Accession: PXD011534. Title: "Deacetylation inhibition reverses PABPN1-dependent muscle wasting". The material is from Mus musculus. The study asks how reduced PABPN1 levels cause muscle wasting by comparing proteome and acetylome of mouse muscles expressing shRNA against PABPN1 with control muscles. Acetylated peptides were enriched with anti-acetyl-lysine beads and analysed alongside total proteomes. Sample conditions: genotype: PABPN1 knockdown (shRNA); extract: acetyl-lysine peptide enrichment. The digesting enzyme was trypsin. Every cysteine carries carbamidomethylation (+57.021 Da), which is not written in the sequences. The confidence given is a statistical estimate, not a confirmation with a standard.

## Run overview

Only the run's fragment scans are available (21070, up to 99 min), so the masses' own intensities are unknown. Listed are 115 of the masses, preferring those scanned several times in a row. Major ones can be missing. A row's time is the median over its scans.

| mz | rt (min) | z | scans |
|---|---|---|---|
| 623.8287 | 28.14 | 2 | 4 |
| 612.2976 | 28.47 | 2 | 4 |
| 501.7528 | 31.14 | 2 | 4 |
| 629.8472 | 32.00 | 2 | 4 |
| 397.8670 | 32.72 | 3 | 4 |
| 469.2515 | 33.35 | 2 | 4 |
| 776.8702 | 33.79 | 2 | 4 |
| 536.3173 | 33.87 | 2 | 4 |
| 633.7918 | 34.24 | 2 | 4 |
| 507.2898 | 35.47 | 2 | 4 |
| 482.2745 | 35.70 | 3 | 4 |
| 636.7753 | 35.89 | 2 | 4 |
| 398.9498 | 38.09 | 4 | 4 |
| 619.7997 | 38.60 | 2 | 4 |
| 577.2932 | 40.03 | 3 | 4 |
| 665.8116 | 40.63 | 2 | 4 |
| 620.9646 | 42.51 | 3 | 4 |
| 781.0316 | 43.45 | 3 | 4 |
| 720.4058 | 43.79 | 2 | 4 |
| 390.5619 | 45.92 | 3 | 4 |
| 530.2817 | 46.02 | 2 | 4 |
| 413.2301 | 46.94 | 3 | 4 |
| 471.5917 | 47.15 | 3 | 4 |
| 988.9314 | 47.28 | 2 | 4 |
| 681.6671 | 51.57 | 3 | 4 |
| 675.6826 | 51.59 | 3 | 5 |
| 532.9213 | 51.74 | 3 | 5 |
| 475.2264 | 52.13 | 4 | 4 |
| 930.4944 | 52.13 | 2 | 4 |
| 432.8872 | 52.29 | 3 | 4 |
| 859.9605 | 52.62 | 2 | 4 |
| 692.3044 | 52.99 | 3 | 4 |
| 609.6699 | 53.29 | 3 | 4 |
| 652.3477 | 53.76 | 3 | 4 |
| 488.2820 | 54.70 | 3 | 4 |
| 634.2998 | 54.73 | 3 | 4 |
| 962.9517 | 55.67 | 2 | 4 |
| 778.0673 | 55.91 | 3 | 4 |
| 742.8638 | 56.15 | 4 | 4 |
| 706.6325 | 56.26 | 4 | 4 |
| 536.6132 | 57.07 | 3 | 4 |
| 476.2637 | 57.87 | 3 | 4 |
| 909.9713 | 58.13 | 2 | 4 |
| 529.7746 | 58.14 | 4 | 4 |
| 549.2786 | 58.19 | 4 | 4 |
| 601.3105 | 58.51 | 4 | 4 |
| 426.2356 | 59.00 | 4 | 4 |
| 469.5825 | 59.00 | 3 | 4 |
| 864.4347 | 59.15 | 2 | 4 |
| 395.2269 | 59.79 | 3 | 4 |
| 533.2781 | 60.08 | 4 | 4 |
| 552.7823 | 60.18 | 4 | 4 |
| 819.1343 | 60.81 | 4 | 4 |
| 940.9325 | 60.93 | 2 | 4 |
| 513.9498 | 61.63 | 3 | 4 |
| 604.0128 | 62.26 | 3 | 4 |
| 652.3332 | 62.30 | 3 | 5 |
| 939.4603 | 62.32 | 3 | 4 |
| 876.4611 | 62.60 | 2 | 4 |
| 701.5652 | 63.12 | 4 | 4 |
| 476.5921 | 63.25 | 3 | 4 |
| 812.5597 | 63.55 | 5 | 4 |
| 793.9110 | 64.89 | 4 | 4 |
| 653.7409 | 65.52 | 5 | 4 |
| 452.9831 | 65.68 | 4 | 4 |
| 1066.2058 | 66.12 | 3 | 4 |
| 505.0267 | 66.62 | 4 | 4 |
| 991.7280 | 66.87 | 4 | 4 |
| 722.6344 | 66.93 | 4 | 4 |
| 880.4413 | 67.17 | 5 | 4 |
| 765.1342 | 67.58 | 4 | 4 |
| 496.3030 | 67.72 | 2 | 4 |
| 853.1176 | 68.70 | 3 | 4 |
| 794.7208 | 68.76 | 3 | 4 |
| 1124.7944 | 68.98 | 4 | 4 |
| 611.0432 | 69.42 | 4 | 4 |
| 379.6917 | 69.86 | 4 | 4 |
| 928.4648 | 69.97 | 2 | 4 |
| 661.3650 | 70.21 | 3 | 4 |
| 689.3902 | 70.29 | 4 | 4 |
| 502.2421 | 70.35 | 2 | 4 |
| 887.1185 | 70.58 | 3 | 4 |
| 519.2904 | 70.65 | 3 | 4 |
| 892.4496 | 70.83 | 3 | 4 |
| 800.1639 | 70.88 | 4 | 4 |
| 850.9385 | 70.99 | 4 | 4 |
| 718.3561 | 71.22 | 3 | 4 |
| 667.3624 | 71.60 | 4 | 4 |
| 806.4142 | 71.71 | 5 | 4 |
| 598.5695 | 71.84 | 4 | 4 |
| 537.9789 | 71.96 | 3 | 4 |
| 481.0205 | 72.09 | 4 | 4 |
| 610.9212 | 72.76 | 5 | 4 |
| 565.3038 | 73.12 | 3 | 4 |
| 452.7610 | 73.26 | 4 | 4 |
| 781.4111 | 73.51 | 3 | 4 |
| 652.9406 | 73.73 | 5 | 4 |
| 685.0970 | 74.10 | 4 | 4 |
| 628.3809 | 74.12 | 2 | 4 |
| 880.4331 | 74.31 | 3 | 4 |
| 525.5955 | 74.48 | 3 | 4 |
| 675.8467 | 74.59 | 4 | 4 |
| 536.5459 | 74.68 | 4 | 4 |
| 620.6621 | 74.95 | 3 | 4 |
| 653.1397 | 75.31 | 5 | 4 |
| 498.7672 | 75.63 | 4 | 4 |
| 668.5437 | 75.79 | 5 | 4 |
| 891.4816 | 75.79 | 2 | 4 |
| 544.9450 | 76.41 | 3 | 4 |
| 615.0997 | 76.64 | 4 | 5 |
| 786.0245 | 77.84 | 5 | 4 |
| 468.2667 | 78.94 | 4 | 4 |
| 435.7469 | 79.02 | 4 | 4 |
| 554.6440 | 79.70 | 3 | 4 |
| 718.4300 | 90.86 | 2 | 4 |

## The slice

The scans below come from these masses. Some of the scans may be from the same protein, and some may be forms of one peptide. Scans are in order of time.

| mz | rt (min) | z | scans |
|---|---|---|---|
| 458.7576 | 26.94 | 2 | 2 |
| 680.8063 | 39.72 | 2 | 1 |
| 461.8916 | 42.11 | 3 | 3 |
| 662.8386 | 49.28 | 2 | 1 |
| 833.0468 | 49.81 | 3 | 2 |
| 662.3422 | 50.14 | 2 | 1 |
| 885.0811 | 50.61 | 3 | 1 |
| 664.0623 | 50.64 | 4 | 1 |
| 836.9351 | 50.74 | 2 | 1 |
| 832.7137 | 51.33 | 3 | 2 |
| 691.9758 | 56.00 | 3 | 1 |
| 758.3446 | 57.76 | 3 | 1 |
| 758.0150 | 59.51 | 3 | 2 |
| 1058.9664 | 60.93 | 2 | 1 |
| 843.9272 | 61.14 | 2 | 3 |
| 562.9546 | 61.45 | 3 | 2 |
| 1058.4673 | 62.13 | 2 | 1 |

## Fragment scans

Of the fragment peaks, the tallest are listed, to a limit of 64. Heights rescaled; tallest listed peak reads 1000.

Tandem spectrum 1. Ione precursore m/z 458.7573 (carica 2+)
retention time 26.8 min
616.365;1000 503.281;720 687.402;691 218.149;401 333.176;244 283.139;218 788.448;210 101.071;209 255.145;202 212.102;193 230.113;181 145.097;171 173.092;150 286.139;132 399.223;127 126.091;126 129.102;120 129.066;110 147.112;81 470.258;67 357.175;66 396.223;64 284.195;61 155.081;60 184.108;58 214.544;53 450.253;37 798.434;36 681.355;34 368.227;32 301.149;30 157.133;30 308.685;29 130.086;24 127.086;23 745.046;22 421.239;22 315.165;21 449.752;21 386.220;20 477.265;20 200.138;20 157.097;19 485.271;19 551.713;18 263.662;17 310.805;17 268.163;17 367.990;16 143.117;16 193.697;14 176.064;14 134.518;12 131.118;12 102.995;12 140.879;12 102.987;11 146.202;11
Sequence: GATAIK(ac)DAK (almost certain)
Ion assignments: a(2) 101.071 | Imm-K(ac)-NH3 126.091 | b(2) 129.066 | y(1)-H2O 129.102 | y(1)-NH3 130.086 | Imm-K(ac) 143.117 | int(AT-CO) 145.097 | y(1) 147.112 | int(AT-H2O) 155.081 | int(AT) 173.092 | y(2)-H2O 200.138 | b(3)-H2O 212.102 | y(2) 218.149 | b(3) 230.113 | b(4)-H2O 283.139 | int(IK(ac)) 284.195 | int(K(ac)D) 286.139 | b(4) 301.149 | y(5)++ 308.685 | y(3)-H2O 315.165 | y(3) 333.176 | int(K(ac)DA) 357.175 | b(5)-H2O 396.223 | int(IK(ac)D) 399.223 | y(8)-H2O++ 421.239 | precursor-H2O++ 449.752 | int(AIK(ac)D) 470.258 | y(4)-H2O 485.271 | y(4) 503.281 | y(5) 616.365 | b(7)-H2O 681.355 | y(6) 687.402 | y(7) 788.448

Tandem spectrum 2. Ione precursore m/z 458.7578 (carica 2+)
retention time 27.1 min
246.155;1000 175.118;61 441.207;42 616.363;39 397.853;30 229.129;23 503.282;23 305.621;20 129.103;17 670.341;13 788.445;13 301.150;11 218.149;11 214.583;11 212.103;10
Same precursor as scan 1 and at about the same time. Recurring here: scan 1's b(4), y(2), y(4), y(5) and y(7).
Sequence: GATAIK(ac)DAK (highly likely)
Ion assignments: y(1)-H2O 129.103 | b(3)-H2O 212.103 | y(2) 218.149 | b(4) 301.150 | y(4) 503.282 | y(5) 616.363 | y(7) 788.445

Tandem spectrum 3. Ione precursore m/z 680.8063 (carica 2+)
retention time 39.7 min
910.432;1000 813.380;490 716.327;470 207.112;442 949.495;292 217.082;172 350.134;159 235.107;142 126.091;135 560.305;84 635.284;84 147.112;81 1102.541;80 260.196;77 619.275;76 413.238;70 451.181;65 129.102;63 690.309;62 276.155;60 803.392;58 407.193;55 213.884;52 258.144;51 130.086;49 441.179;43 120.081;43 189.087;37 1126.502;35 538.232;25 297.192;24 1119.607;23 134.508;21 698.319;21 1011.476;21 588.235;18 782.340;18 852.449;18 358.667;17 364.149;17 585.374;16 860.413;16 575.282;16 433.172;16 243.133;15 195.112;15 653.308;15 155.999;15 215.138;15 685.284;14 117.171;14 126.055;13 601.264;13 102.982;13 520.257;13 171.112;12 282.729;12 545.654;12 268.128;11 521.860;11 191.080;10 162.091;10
Sequence: SFDTPPPPMDEK (almost certain)
Ion assignments: Imm-F 120.081 | y(1)-H2O 129.102 | y(1)-NH3 130.086 | y(1) 147.112 | int(DT-CO) 189.087 | int(PP) 195.112 | a(2) 207.112 | int(DT) 217.082 | b(2) 235.107 | y(2)-H2O 258.144 | y(2) 276.155 | b(3) 350.134 | y(6)++ 358.667 | int(FDT) 364.149 | y(7)++ 407.193 | b(4)-H2O 433.172 | int(PPMD) 441.179 | b(4) 451.181 | int(PPPPM) 520.257 | int(PPPMD) 538.232 | y(5)-H2O 601.264 | y(5) 619.275 | int(PPPPMD) 635.284 | y(6)-H2O 698.319 | y(6) 716.327 | y(7) 813.380 | y(8) 910.432 | y(9) 1011.476 | y(10) 1126.502

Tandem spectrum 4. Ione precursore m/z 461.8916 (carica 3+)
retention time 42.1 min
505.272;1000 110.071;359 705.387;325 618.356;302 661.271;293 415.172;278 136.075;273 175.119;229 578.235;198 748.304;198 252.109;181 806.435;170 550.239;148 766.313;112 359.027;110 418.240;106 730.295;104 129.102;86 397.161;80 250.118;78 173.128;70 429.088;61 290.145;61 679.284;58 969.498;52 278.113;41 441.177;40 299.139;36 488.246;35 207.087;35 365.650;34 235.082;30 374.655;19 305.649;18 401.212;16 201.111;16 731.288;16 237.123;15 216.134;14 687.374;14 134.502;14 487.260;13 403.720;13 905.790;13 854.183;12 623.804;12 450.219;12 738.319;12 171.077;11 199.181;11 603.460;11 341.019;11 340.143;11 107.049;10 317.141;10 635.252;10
Sequence: HNYYTSISKDR (almost certain)
Ion assignments: Imm-H 110.071 | Imm-Y 136.075 | y(1) 175.119 | y(3)-NH3++ 201.111 | int(SK) 216.134 | b(2)-NH3 235.082 | int(NY-CO) 250.118 | b(2) 252.109 | int(NY) 278.113 | y(2) 290.145 | b(5)++ 340.143 | b(6)-H2O++ 374.655 | b(3)-H2O 397.161 | y(3)-NH3 401.212 | y(7)++ 403.720 | b(3) 415.172 | y(3) 418.240 | int(NYY) 441.177 | y(4)-H2O 487.260 | y(4)-NH3 488.246 | y(4) 505.272 | a(4) 550.239 | b(4) 578.235 | y(5) 618.356 | y(10)++ 623.804 | b(5)-H2O 661.271 | b(5) 679.284 | y(6)-H2O 687.374 | y(6) 705.387 | a(6) 738.319 | b(6)-H2O 748.304 | b(6) 766.313 | y(7) 806.435 | y(8) 969.498

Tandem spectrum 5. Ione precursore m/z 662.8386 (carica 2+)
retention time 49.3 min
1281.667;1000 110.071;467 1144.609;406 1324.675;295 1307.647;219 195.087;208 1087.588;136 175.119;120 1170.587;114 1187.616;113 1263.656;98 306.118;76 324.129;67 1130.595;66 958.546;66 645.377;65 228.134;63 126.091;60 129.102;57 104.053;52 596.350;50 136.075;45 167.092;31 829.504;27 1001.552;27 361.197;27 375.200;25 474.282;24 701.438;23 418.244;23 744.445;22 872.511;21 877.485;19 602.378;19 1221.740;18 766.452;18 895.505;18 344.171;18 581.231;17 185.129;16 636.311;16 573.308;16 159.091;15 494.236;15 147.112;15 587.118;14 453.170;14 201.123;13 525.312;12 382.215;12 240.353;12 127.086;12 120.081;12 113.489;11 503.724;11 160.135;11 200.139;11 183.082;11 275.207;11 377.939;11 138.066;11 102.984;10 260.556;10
Sequence: HGEEQVK(carb)IWR (highly likely)
Ion assignments: Imm-H 110.071 | Imm-W 159.091 | a(2) 167.092 | y(1) 175.119 | b(2) 195.087 | b(3)-H2O 306.118 | b(3) 324.129 | y(2)-NH3 344.171 | y(2) 361.197 | b(4) 453.170 | y(3) 474.282 | b(5) 581.231 | y(4) 645.377 | y(5) 744.445 | y(6) 872.511 | y(7) 1001.552 | y(8) 1130.595 | y(9)-NH3 1170.587 | y(9) 1187.616 | precursor 1324.675

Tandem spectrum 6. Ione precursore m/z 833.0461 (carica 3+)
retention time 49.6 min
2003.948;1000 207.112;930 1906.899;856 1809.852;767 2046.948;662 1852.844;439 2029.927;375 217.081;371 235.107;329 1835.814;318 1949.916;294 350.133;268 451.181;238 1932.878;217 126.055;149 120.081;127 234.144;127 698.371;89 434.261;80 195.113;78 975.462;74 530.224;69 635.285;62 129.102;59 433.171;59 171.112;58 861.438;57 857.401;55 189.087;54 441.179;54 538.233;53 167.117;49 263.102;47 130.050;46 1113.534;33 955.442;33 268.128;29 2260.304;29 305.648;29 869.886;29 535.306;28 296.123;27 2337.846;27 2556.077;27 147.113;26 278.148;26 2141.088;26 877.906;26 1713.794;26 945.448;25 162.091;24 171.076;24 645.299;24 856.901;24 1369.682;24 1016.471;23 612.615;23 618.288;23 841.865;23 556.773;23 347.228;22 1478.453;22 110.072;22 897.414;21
Sequence: not identified

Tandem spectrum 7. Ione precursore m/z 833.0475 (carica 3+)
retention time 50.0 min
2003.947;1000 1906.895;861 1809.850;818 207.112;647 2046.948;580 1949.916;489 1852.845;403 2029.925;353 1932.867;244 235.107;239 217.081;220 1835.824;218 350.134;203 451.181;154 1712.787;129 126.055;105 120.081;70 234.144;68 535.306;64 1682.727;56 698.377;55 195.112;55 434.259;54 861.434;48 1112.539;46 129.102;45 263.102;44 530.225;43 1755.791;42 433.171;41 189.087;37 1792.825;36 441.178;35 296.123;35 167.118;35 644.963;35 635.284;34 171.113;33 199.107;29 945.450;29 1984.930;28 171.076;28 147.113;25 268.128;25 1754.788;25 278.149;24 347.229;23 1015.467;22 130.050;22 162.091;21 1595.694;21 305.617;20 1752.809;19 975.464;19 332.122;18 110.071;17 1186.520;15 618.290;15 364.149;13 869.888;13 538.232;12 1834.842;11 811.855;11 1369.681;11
Against scan 3, the neutral mass is about 1136.52 Da heavier. Shared peaks include scan 3's b(2), b(3), b(4) and y(1). Shifted by that mass: that scan's y(5) to 1755.791 (y(14) here), y(6) to 1852.845 (y(15) here), y(7) to 1949.916 (y(16) here), y(8) to 2046.948 (y(17) here).
Sequence: SFDTPPPPMDEK(carb)HNYYTSISK (more likely than not)
Ion assignments: Imm-H 110.071 | Imm-F 120.081 | y(1)-H2O 129.102 | y(1) 147.113 | int(PP-CO) 167.118 | int(TS-H2O) 171.076 | int(TP-CO) 171.113 | int(TS) 189.087 | int(PP) 195.112 | int(TP) 199.107 | a(2) 207.112 | int(DT) 217.081 | y(2) 234.144 | b(2) 235.107 | int(FD) 263.102 | b(3)-H2O 332.122 | y(3) 347.229 | b(3) 350.134 | int(FDT) 364.149 | b(4)-H2O 433.171 | y(4) 434.259 | int(NYY) 441.178 | b(4) 451.181 | b(5)-H2O 530.225 | y(5) 535.306 | int(PPPMD) 538.232 | int(PPPPMD) 635.284 | y(6) 698.377 | y(7) 861.434 | y(14)-NH3++ 869.888 | y(8) 975.464 | y(17)-NH3++ 1015.467 | y(9) 1112.539 | y(14) 1755.791 | y(15)-H2O 1834.842 | y(15)-NH3 1835.824 | y(15) 1852.845 | y(16)-NH3 1932.867 | y(16) 1949.916 | y(17)-NH3 2029.925 | y(17) 2046.948

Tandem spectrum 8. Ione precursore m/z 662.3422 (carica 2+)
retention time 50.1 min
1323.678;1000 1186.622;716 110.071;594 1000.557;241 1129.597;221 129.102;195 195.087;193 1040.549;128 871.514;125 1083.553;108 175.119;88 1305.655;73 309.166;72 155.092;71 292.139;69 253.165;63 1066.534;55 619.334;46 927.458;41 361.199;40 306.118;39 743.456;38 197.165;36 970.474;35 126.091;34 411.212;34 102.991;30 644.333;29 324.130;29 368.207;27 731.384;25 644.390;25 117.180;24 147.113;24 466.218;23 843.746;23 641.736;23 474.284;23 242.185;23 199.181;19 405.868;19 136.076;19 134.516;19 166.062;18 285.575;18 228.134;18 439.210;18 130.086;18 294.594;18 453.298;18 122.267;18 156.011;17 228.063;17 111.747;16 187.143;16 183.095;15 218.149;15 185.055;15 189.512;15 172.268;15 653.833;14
Compared with scan 5, this peptide measures about 0.99 Da lighter. The peaks in common include that scan's b(2), b(3), y(1), y(2) and y(3). Shifted by that mass: that scan's y(4) to 644.390, y(5) to 743.456, y(6) to 871.514, y(7) to 1000.557, y(8) to 1129.597.
Sequence: HGEEQVK(ac)IWR (almost certain)
Ion assignments: Imm-H 110.071 | Imm-K(ac)-NH3 126.091 | y(1) 175.119 | b(2) 195.087 | int(QV) 228.134 | b(3)-H2O 306.118 | b(3) 324.130 | y(2) 361.199 | y(3) 474.284 | y(4) 644.390 | precursor-NH3++ 653.833 | y(5) 743.456 | y(6) 871.514 | y(7) 1000.557 | y(8) 1129.597 | y(9) 1186.622 | precursor 1323.678

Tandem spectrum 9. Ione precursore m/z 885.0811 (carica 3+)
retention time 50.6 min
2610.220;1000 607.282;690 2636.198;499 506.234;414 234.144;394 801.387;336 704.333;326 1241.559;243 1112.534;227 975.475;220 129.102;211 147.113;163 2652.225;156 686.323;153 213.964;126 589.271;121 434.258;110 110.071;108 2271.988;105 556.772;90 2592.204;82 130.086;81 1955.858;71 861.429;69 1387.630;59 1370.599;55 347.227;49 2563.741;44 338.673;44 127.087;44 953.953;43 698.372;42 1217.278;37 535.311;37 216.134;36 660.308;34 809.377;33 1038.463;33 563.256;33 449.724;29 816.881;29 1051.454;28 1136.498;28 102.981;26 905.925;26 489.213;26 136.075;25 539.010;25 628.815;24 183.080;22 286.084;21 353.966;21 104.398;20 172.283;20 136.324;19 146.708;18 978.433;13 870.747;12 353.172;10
Sequence: RSFDTPPPPMDEK(ac)HNYYTSISK at M+1 (almost certain)
Ion assignments: Imm-H 110.071 | y(1)-H2O 129.102 | y(1)-NH3 130.086 | Imm-Y 136.075 | y(1) 147.113 | y(2)-H2O 216.134 | y(2) 234.144 | y(3) 347.227 | y(4) 434.258 | b(8)++ 449.724 | b(4)-NH3 489.213 | b(4) 506.234 | y(5) 535.311 | y(9)++ 556.772 | b(5)-H2O 589.271 | b(5) 607.282 | b(6)-H2O 686.323 | y(6) 698.372 | b(6) 704.333 | b(7) 801.387 | y(7) 861.429 | y(8) 975.475 | y(9) 1112.534 | b(11) 1241.559 | b(12) 1370.599 | precursor 2652.225

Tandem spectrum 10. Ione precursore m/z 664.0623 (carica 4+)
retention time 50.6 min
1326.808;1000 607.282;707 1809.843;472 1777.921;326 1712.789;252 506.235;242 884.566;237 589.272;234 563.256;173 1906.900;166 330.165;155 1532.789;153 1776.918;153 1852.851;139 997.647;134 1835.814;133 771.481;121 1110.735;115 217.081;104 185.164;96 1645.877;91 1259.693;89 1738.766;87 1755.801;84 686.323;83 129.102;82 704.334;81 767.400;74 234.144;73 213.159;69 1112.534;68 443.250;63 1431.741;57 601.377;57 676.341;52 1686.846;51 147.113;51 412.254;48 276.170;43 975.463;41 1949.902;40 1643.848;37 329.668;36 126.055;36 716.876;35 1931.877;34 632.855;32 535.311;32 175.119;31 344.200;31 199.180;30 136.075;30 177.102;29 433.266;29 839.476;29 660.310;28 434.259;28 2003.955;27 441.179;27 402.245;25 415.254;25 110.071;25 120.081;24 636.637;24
Sequence: RSFDTPPPPMDEK(carb)HNYYTSISK (highly likely)
Ion assignments: Imm-H 110.071 | Imm-F 120.081 | y(1)-H2O 129.102 | Imm-Y 136.075 | y(1) 147.113 | y(2) 234.144 | y(4) 434.259 | int(NYY) 441.179 | b(4) 506.235 | y(5) 535.311 | b(5)-H2O 589.272 | b(5) 607.282 | a(6) 676.341 | b(6)-H2O 686.323 | b(6) 704.334 | y(9) 1112.534 | y(14)-NH3 1738.766 | y(14) 1755.801 | y(15)-NH3 1835.814 | y(15) 1852.851 | y(16)-H2O 1931.877 | y(16) 1949.902

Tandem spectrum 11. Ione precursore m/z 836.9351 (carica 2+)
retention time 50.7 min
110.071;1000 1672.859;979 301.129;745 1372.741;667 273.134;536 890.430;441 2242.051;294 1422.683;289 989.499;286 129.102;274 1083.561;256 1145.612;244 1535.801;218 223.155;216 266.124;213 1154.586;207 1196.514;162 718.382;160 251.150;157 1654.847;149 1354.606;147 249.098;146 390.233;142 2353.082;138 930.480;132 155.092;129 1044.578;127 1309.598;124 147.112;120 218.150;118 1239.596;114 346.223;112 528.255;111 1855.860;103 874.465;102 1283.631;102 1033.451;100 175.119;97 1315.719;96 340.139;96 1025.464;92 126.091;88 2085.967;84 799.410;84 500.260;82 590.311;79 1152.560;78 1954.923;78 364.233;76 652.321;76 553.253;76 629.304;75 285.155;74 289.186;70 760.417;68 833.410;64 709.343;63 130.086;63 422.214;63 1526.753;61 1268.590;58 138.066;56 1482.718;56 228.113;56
Sequence: HYGGLTGLNK(ac)AETAAK (almost certain)
Ion assignments: Imm-H 110.071 | Imm-K(ac)-NH3 126.091 | y(1)-H2O 129.102 | y(1)-NH3 130.086 | y(1) 147.112 | y(2) 218.150 | a(2) 273.134 | int(NK(ac)) 285.155 | y(3) 289.186 | b(2) 301.129 | b(3)-H2O 340.139 | y(4) 390.233 | a(5) 500.260 | b(5) 528.255 | y(6) 590.311 | b(6) 629.304 | y(7) 760.417 | b(8) 799.410 | y(8) 874.465 | b(10) 1083.561 | y(11) 1145.612 | b(11) 1154.586 | b(12) 1283.631 | y(13) 1315.719 | y(14) 1372.741 | b(15) 1526.753 | y(15) 1535.801 | precursor 1672.859

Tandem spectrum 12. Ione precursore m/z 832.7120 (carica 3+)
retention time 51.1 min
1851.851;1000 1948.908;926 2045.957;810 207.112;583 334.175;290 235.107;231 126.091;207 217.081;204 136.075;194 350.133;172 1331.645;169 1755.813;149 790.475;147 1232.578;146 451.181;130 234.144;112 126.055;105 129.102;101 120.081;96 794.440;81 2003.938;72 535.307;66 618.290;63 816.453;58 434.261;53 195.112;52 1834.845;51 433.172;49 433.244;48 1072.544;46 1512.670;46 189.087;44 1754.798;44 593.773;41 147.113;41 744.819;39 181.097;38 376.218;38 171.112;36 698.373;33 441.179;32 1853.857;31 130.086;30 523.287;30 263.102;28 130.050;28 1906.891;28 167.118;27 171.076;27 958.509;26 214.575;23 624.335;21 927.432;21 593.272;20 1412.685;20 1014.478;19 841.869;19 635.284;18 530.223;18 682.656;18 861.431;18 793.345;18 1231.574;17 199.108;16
Relative to scan 3, this peptide measures about 1135.52 Da heavier. Shared peaks include scan 3's b(2), b(3), b(4) and y(1). Moved by the same mass: that scan's y(5) to 1754.798 (y(14) here), y(6) to 1851.851 (y(15) here), y(7) to 1948.908 (y(16) here), y(8) to 2045.957 (y(17) here).
Sequence: SFDTPPPPMDEK(ac)HNYYTSISK (almost certain)
Ion assignments: Imm-F 120.081 | Imm-K(ac)-NH3 126.091 | y(1)-H2O 129.102 | y(1)-NH3 130.086 | Imm-Y 136.075 | y(1) 147.113 | int(PP-CO) 167.118 | int(TS-H2O) 171.076 | int(TP-CO) 171.112 | int(TP-H2O) 181.097 | int(TS) 189.087 | int(PP) 195.112 | int(TP) 199.108 | a(2) 207.112 | int(DT) 217.081 | y(2) 234.144 | b(2) 235.107 | int(FD) 263.102 | b(3) 350.133 | b(4)-H2O 433.172 | y(4) 434.261 | int(NYY) 441.179 | b(4) 451.181 | b(5)-H2O 530.223 | y(5) 535.307 | int(PPPPMD) 635.284 | y(6) 698.373 | y(7) 861.431 | y(17)-H2O++ 1014.478 | y(14) 1754.798 | y(15) 1851.851 | y(16) 1948.908 | y(17) 2045.957

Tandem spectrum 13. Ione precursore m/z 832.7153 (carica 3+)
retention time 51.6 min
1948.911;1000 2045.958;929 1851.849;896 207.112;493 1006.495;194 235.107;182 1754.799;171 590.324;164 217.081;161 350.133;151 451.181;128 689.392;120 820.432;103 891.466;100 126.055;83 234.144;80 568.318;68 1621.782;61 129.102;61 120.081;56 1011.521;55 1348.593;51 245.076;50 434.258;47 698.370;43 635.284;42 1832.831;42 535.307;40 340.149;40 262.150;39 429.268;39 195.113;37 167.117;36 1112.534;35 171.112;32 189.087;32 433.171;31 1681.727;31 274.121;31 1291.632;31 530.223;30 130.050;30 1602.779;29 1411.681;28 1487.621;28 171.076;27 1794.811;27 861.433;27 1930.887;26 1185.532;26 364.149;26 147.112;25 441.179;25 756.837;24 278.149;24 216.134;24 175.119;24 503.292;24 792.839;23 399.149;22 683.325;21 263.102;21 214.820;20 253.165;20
The same precursor as scan 12 and at about the same time. The peaks in common include scan 12's y(4), y(5), y(6), y(7), y(14), y(15), y(16) and y(17).
Sequence: SFDTPPPPMDEK(ac)HNYYTSISK (almost certain)
Ion assignments: Imm-F 120.081 | y(1)-H2O 129.102 | y(1) 147.112 | int(PP-CO) 167.117 | int(TS-H2O) 171.076 | int(TS) 189.087 | int(PP) 195.113 | a(2) 207.112 | y(2)-H2O 216.134 | int(DT) 217.081 | y(2) 234.144 | b(2) 235.107 | int(DE) 245.076 | int(FD) 263.102 | b(3) 350.133 | int(FDT) 364.149 | b(4)-H2O 433.171 | y(4) 434.258 | int(NYY) 441.179 | b(4) 451.181 | b(5)-H2O 530.223 | y(5) 535.307 | int(PPPPMD) 635.284 | y(6) 698.370 | y(7) 861.433 | y(9) 1112.534 | y(11) 1411.681 | y(14) 1754.799 | y(15) 1851.849 | y(16)-H2O 1930.887 | y(16) 1948.911 | y(17) 2045.958

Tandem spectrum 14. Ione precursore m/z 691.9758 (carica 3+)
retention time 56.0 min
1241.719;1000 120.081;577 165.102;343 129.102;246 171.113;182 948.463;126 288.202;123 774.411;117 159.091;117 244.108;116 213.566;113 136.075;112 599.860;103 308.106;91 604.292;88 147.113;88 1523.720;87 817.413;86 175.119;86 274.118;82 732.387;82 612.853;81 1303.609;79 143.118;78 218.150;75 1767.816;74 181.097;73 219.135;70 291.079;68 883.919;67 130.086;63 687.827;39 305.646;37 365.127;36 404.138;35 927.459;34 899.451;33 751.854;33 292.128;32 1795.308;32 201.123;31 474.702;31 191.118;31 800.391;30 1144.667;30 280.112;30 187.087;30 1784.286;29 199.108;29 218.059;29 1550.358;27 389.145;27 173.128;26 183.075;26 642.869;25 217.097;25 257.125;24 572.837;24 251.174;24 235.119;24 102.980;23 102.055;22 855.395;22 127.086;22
Sequence: FCGWFDAELSEKGAEEAK (highly likely)
Ion assignments: Imm-E 102.055 | Imm-F 120.081 | y(1)-H2O 129.102 | y(1)-NH3 130.086 | y(1) 147.113 | Imm-W 159.091 | y(2)-NH3 201.123 | y(2) 218.150 | a(2) 280.112 | b(2) 308.106 | b(3) 365.127 | int(CGW) 404.138 | y(6) 604.292 | y(7) 732.387 | y(15)++ 855.395 | y(16)++ 883.919 | y(9) 948.463 | y(14) 1523.720

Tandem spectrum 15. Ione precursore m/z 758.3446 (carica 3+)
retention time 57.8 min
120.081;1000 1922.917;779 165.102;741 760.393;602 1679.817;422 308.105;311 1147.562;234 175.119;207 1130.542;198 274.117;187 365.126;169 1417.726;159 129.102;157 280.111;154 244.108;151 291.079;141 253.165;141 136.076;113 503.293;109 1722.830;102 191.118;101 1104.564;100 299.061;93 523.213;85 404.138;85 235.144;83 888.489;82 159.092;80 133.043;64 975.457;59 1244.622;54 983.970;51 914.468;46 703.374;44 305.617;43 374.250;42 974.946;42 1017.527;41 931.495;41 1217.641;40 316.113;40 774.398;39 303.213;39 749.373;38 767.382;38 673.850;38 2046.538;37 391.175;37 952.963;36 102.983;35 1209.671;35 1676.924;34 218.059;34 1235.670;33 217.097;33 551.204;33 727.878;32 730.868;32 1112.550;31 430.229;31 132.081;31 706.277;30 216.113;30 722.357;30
Sequence: not identified

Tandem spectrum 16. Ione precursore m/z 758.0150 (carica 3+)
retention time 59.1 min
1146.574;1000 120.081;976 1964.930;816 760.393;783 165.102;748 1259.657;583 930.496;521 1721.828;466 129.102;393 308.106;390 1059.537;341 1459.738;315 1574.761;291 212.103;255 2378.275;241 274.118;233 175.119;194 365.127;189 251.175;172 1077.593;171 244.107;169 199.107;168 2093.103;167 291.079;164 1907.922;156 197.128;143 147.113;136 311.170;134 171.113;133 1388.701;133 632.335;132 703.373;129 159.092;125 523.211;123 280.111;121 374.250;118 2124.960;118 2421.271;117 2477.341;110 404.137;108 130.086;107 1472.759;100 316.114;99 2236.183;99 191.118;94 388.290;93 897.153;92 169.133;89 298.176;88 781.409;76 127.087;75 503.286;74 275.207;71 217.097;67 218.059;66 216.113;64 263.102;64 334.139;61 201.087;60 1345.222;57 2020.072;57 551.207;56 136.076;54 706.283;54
Compared with scan 14, the neutral mass is about 198.12 Da heavier. Recurring here: that scan's b(2) and b(3). Moved by the same mass: scan 14's y(7) to 930.496 (y(8) here), y(9) to 1146.574 (y(10) here), y(14) to 1721.828 (y(15) here).
Sequence: FCGWFDAELSEK(ac)GAEEAKR (almost certain)
Ion assignments: Imm-F 120.081 | Imm-W 159.092 | y(1) 175.119 | int(AE) 201.087 | int(GW-CO) 216.113 | int(CG) 218.059 | int(GW) 244.107 | int(FD) 263.102 | a(2) 280.111 | b(2) 308.106 | int(DAE) 316.114 | int(FDA) 334.139 | b(3) 365.127 | y(3) 374.250 | int(CGW) 404.137 | a(4) 523.211 | b(4) 551.207 | y(5) 632.335 | y(6) 703.373 | y(7) 760.393 | y(8) 930.496 | y(9) 1059.537 | y(10) 1146.574 | y(11) 1259.657 | y(12) 1388.701 | y(13) 1459.738 | y(14) 1574.761 | y(15) 1721.828 | y(16) 1907.922 | y(17) 1964.930 | y(18) 2124.960

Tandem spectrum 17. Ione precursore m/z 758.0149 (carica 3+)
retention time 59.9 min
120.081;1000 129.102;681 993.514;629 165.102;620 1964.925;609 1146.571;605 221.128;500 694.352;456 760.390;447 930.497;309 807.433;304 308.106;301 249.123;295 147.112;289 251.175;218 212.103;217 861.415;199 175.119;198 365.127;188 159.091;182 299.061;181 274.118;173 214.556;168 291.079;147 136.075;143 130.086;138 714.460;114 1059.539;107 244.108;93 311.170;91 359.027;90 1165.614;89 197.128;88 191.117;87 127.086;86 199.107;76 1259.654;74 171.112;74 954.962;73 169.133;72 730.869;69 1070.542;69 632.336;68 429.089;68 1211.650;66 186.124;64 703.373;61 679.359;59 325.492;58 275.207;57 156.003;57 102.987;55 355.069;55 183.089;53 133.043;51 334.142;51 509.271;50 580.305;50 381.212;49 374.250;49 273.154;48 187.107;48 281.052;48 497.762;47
The same precursor as scan 16. Recurring here: scan 16's y(5), y(6), y(7), y(8), y(9), y(10), y(11) and y(17).
Sequence: FCGWFDAELSEK(ac)GAEEAKR (almost certain)
Ion assignments: Imm-F 120.081 | Imm-C(cam) 133.043 | Imm-W 159.091 | y(1) 175.119 | b(2) 308.106 | b(3) 365.127 | y(3) 374.250 | y(5) 632.336 | y(6) 703.373 | y(7) 760.390 | y(15)++ 861.415 | y(8) 930.497 | y(9) 1059.539 | y(10) 1146.571 | y(11) 1259.654 | y(17) 1964.925

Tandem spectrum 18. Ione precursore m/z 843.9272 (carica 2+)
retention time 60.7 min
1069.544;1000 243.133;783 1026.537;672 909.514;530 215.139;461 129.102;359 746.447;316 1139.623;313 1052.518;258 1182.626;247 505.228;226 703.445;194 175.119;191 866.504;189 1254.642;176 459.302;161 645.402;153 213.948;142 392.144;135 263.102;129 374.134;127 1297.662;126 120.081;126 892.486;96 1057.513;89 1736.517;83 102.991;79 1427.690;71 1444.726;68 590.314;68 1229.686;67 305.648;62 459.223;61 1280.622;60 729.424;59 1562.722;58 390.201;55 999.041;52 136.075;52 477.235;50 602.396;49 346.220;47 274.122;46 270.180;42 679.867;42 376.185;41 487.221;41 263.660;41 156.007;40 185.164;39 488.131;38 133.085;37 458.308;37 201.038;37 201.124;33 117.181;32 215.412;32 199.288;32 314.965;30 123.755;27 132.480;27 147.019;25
Sequence: IEFDICYTSVLK(carb)R (highly likely)
Ion assignments: Imm-F 120.081 | Imm-Y 136.075 | y(1) 175.119 | a(2) 215.139 | b(2) 243.133 | int(FD) 263.102 | int(IC) 274.122 | y(2) 346.220 | int(EFD-H2O) 374.134 | int(FDI) 376.185 | b(3) 390.201 | int(EFD) 392.144 | y(3) 459.302 | a(4) 477.235 | b(4)-H2O 487.221 | b(4) 505.228 | y(5) 645.402 | y(6)-NH3 729.424 | y(6) 746.447 | y(7)-NH3 892.486 | y(7) 909.514 | y(8)-NH3 1052.518 | y(8) 1069.544 | y(9) 1182.626 | y(10)-NH3 1280.622 | y(10) 1297.662 | y(11)-NH3 1427.690 | y(11) 1444.726

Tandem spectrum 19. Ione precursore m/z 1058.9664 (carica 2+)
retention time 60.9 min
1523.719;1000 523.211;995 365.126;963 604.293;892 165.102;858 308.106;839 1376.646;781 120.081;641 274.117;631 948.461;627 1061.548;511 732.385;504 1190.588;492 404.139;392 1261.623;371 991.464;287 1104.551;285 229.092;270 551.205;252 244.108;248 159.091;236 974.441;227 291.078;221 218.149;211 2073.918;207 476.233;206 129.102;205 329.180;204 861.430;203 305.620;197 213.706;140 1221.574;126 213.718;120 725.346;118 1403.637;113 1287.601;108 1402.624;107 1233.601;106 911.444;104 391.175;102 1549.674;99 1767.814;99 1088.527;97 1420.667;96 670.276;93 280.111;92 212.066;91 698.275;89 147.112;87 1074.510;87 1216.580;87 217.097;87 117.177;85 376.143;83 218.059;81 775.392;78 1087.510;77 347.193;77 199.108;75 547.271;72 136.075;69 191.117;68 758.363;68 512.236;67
Sequence: unassigned

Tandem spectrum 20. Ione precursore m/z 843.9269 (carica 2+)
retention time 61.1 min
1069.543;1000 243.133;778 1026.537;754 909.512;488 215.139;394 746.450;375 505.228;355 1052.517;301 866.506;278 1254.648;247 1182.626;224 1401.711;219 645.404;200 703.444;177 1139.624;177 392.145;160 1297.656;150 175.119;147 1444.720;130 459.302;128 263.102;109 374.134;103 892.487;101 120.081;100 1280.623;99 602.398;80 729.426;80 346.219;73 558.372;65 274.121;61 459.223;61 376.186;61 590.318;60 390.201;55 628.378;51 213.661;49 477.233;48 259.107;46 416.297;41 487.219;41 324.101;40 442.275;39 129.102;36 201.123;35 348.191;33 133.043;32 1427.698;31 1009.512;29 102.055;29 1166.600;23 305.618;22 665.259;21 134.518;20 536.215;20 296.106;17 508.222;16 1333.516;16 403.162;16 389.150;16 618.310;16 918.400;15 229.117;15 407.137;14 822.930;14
The same precursor as scan 18 and at about the same time. The peaks in common include scan 18's y(3), y(5), y(6), y(7), y(8), y(9), y(10) and y(11).
Sequence: IEFDICYTSVLK(carb)R (highly likely)
Ion assignments: Imm-E 102.055 | Imm-F 120.081 | Imm-C(cam) 133.043 | y(1) 175.119 | int(DI-CO) 201.123 | a(2) 215.139 | int(DI) 229.117 | b(2) 243.133 | int(FD) 263.102 | int(IC) 274.121 | int(CY-CO) 296.106 | int(CY) 324.101 | y(2) 346.219 | int(EFD-H2O) 374.134 | int(FDI) 376.186 | int(DIC) 389.150 | b(3) 390.201 | int(EFD) 392.145 | y(3)-NH3 442.275 | y(3) 459.302 | a(4) 477.233 | b(4)-H2O 487.219 | b(4) 505.228 | int(FDIC) 536.215 | y(4) 558.372 | a(5) 590.318 | b(5) 618.310 | y(5)-NH3 628.378 | y(5) 645.404 | y(6)-NH3 729.426 | y(6) 746.450 | y(7)-NH3 892.487 | y(7) 909.512 | y(8)-NH3 1052.517 | y(8) 1069.543 | y(9) 1182.626 | y(10)-NH3 1280.623 | y(10) 1297.656 | y(11)-NH3 1427.698 | y(11) 1444.720

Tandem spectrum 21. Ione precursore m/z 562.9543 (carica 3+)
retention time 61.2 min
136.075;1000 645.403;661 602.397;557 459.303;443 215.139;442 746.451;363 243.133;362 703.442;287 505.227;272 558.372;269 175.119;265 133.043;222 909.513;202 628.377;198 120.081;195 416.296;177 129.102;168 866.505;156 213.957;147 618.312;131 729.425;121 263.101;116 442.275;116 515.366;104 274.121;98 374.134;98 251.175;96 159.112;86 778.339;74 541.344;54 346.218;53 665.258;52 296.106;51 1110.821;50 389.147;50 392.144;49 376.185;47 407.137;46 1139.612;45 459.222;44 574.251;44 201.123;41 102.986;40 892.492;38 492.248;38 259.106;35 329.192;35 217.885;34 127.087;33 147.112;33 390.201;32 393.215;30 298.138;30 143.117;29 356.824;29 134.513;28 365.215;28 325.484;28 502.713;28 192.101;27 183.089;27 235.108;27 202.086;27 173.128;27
Same neutral mass as scan 18, in a different charge state. Recurring here: scan 18's b(3), b(4), y(1), y(2), y(3), y(5), y(6) and y(7).
Sequence: IEFDICYTSVLK(carb)R (highly likely)
Ion assignments: Imm-F 120.081 | Imm-C(cam) 133.043 | Imm-Y 136.075 | y(1) 175.119 | a(2) 215.139 | int(FD-CO) 235.108 | b(2) 243.133 | int(FD) 263.101 | int(IC) 274.121 | y(2)-NH3 329.192 | y(2) 346.218 | y(6)-NH3++ 365.215 | int(EFD-H2O) 374.134 | int(FDI) 376.185 | int(DIC) 389.147 | b(3) 390.201 | int(EFD) 392.144 | y(3)-NH3 442.275 | y(3) 459.303 | b(4) 505.227 | y(4)-NH3 541.344 | y(4) 558.372 | b(5) 618.312 | y(5)-NH3 628.377 | y(5) 645.403 | y(6)-NH3 729.425 | y(6) 746.451 | b(6) 778.339 | y(7)-NH3 892.492 | y(7) 909.513

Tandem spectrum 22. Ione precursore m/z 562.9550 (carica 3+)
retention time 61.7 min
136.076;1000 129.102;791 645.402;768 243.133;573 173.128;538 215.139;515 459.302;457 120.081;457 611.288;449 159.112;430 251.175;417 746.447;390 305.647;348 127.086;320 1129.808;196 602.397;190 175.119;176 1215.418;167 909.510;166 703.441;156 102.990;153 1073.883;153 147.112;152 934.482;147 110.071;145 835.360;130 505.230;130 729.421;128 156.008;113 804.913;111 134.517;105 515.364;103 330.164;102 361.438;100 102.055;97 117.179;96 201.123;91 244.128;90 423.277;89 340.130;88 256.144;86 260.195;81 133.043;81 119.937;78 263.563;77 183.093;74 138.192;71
The same precursor as scan 21 and at about the same time. Shared peaks include scan 21's b(2), b(4), y(1), y(3), y(5), y(6) and y(7).
Sequence: IEFDICYTSVLK(carb)R (highly likely)
Ion assignments: Imm-E 102.055 | Imm-F 120.081 | Imm-C(cam) 133.043 | Imm-Y 136.076 | y(1) 175.119 | a(2) 215.139 | b(2) 243.133 | y(3) 459.302 | b(4) 505.230 | y(5) 645.402 | y(6)-NH3 729.421 | y(6) 746.447 | y(7) 909.510

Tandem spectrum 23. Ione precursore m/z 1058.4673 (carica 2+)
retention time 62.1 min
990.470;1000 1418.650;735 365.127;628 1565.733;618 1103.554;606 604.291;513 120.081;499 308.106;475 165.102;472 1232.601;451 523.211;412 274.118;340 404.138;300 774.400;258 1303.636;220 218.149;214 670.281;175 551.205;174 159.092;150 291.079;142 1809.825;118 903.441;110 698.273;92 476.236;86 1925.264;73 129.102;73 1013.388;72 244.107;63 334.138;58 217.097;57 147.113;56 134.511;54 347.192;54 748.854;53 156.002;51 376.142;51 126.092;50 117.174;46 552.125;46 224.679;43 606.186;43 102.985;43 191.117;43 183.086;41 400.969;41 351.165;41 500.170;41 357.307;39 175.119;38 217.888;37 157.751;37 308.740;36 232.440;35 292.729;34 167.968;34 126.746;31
Against scan 14, the neutral mass is about 42.01 Da heavier. Recurring here: that scan's b(2), b(3), y(1), y(2) and y(6). Moved by the same mass: scan 14's y(7) to 774.400, y(9) to 990.470, y(14) to 1565.733.
Sequence: FCGWFDAELSEK(ac)GAEEAK (almost certain)
Ion assignments: Imm-F 120.081 | Imm-K(ac)-NH3 126.092 | y(1)-H2O 129.102 | y(1) 147.113 | Imm-W 159.092 | y(2) 218.149 | int(GW) 244.107 | b(2) 308.106 | int(FDA) 334.138 | y(3) 347.192 | b(3) 365.127 | int(CGW) 404.138 | y(4) 476.236 | a(4) 523.211 | b(4) 551.205 | y(6) 604.291 | a(5) 670.281 | b(5) 698.273 | y(7) 774.400 | y(8) 903.441 | y(9) 990.470 | b(8) 1013.388 | y(10) 1103.554 | y(11) 1232.601 | y(12) 1303.636 | y(13) 1418.650 | y(14) 1565.733

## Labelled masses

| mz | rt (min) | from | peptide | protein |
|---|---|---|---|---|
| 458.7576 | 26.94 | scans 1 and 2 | GATAIK(ac)DAK | Pgam2 |
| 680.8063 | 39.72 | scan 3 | SFDTPPPPMDEK | Pgam2 |
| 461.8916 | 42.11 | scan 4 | HNYYTSISKDR | Pgam2 |
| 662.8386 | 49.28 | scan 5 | HGEEQVK(carb)IWR | Pgam2 |
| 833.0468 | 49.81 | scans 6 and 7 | SFDTPPPPMDEK(carb)HNYYTSISK (uncertain) | Pgam2, if the peptide is right |
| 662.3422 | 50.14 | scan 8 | HGEEQVK(ac)IWR | Pgam2 |
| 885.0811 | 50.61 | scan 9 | RSFDTPPPPMDEK(ac)HNYYTSISK at M+1 | Pgam2 |
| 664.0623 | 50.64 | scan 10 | RSFDTPPPPMDEK(carb)HNYYTSISK | Pgam2 |
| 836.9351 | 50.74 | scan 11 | HYGGLTGLNK(ac)AETAAK | Pgam2 (or a close relative) |
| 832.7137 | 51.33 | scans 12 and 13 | SFDTPPPPMDEK(ac)HNYYTSISK | Pgam2 |
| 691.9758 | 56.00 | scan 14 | FCGWFDAELSEKGAEEAK | Pgam2 |
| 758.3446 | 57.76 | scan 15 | not assigned | - |
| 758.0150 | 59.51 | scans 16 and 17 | FCGWFDAELSEK(ac)GAEEAKR | Pgam2 |
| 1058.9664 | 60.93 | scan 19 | not assigned | - |
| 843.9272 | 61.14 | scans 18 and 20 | IEFDICYTSVLK(carb)R | Pgam2 |
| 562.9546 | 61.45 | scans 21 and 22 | IEFDICYTSVLK(carb)R | Pgam2 |
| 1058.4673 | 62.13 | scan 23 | FCGWFDAELSEK(ac)GAEEAK | Pgam2 |

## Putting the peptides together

- Scans 1, 2, 3, 4, 5, 8, 9, 10, 11, 12, 13, 14, 16, 17, 18, 20, 21, 22 and 23: 10 peptides of Phosphoglycerate mutase 2 (Pgam2, O70250). These scans cover residues 22-62 and 91-140 of its 253 residues. 1 of the peptides could also come from a close relative. Scan 7 may belong here too.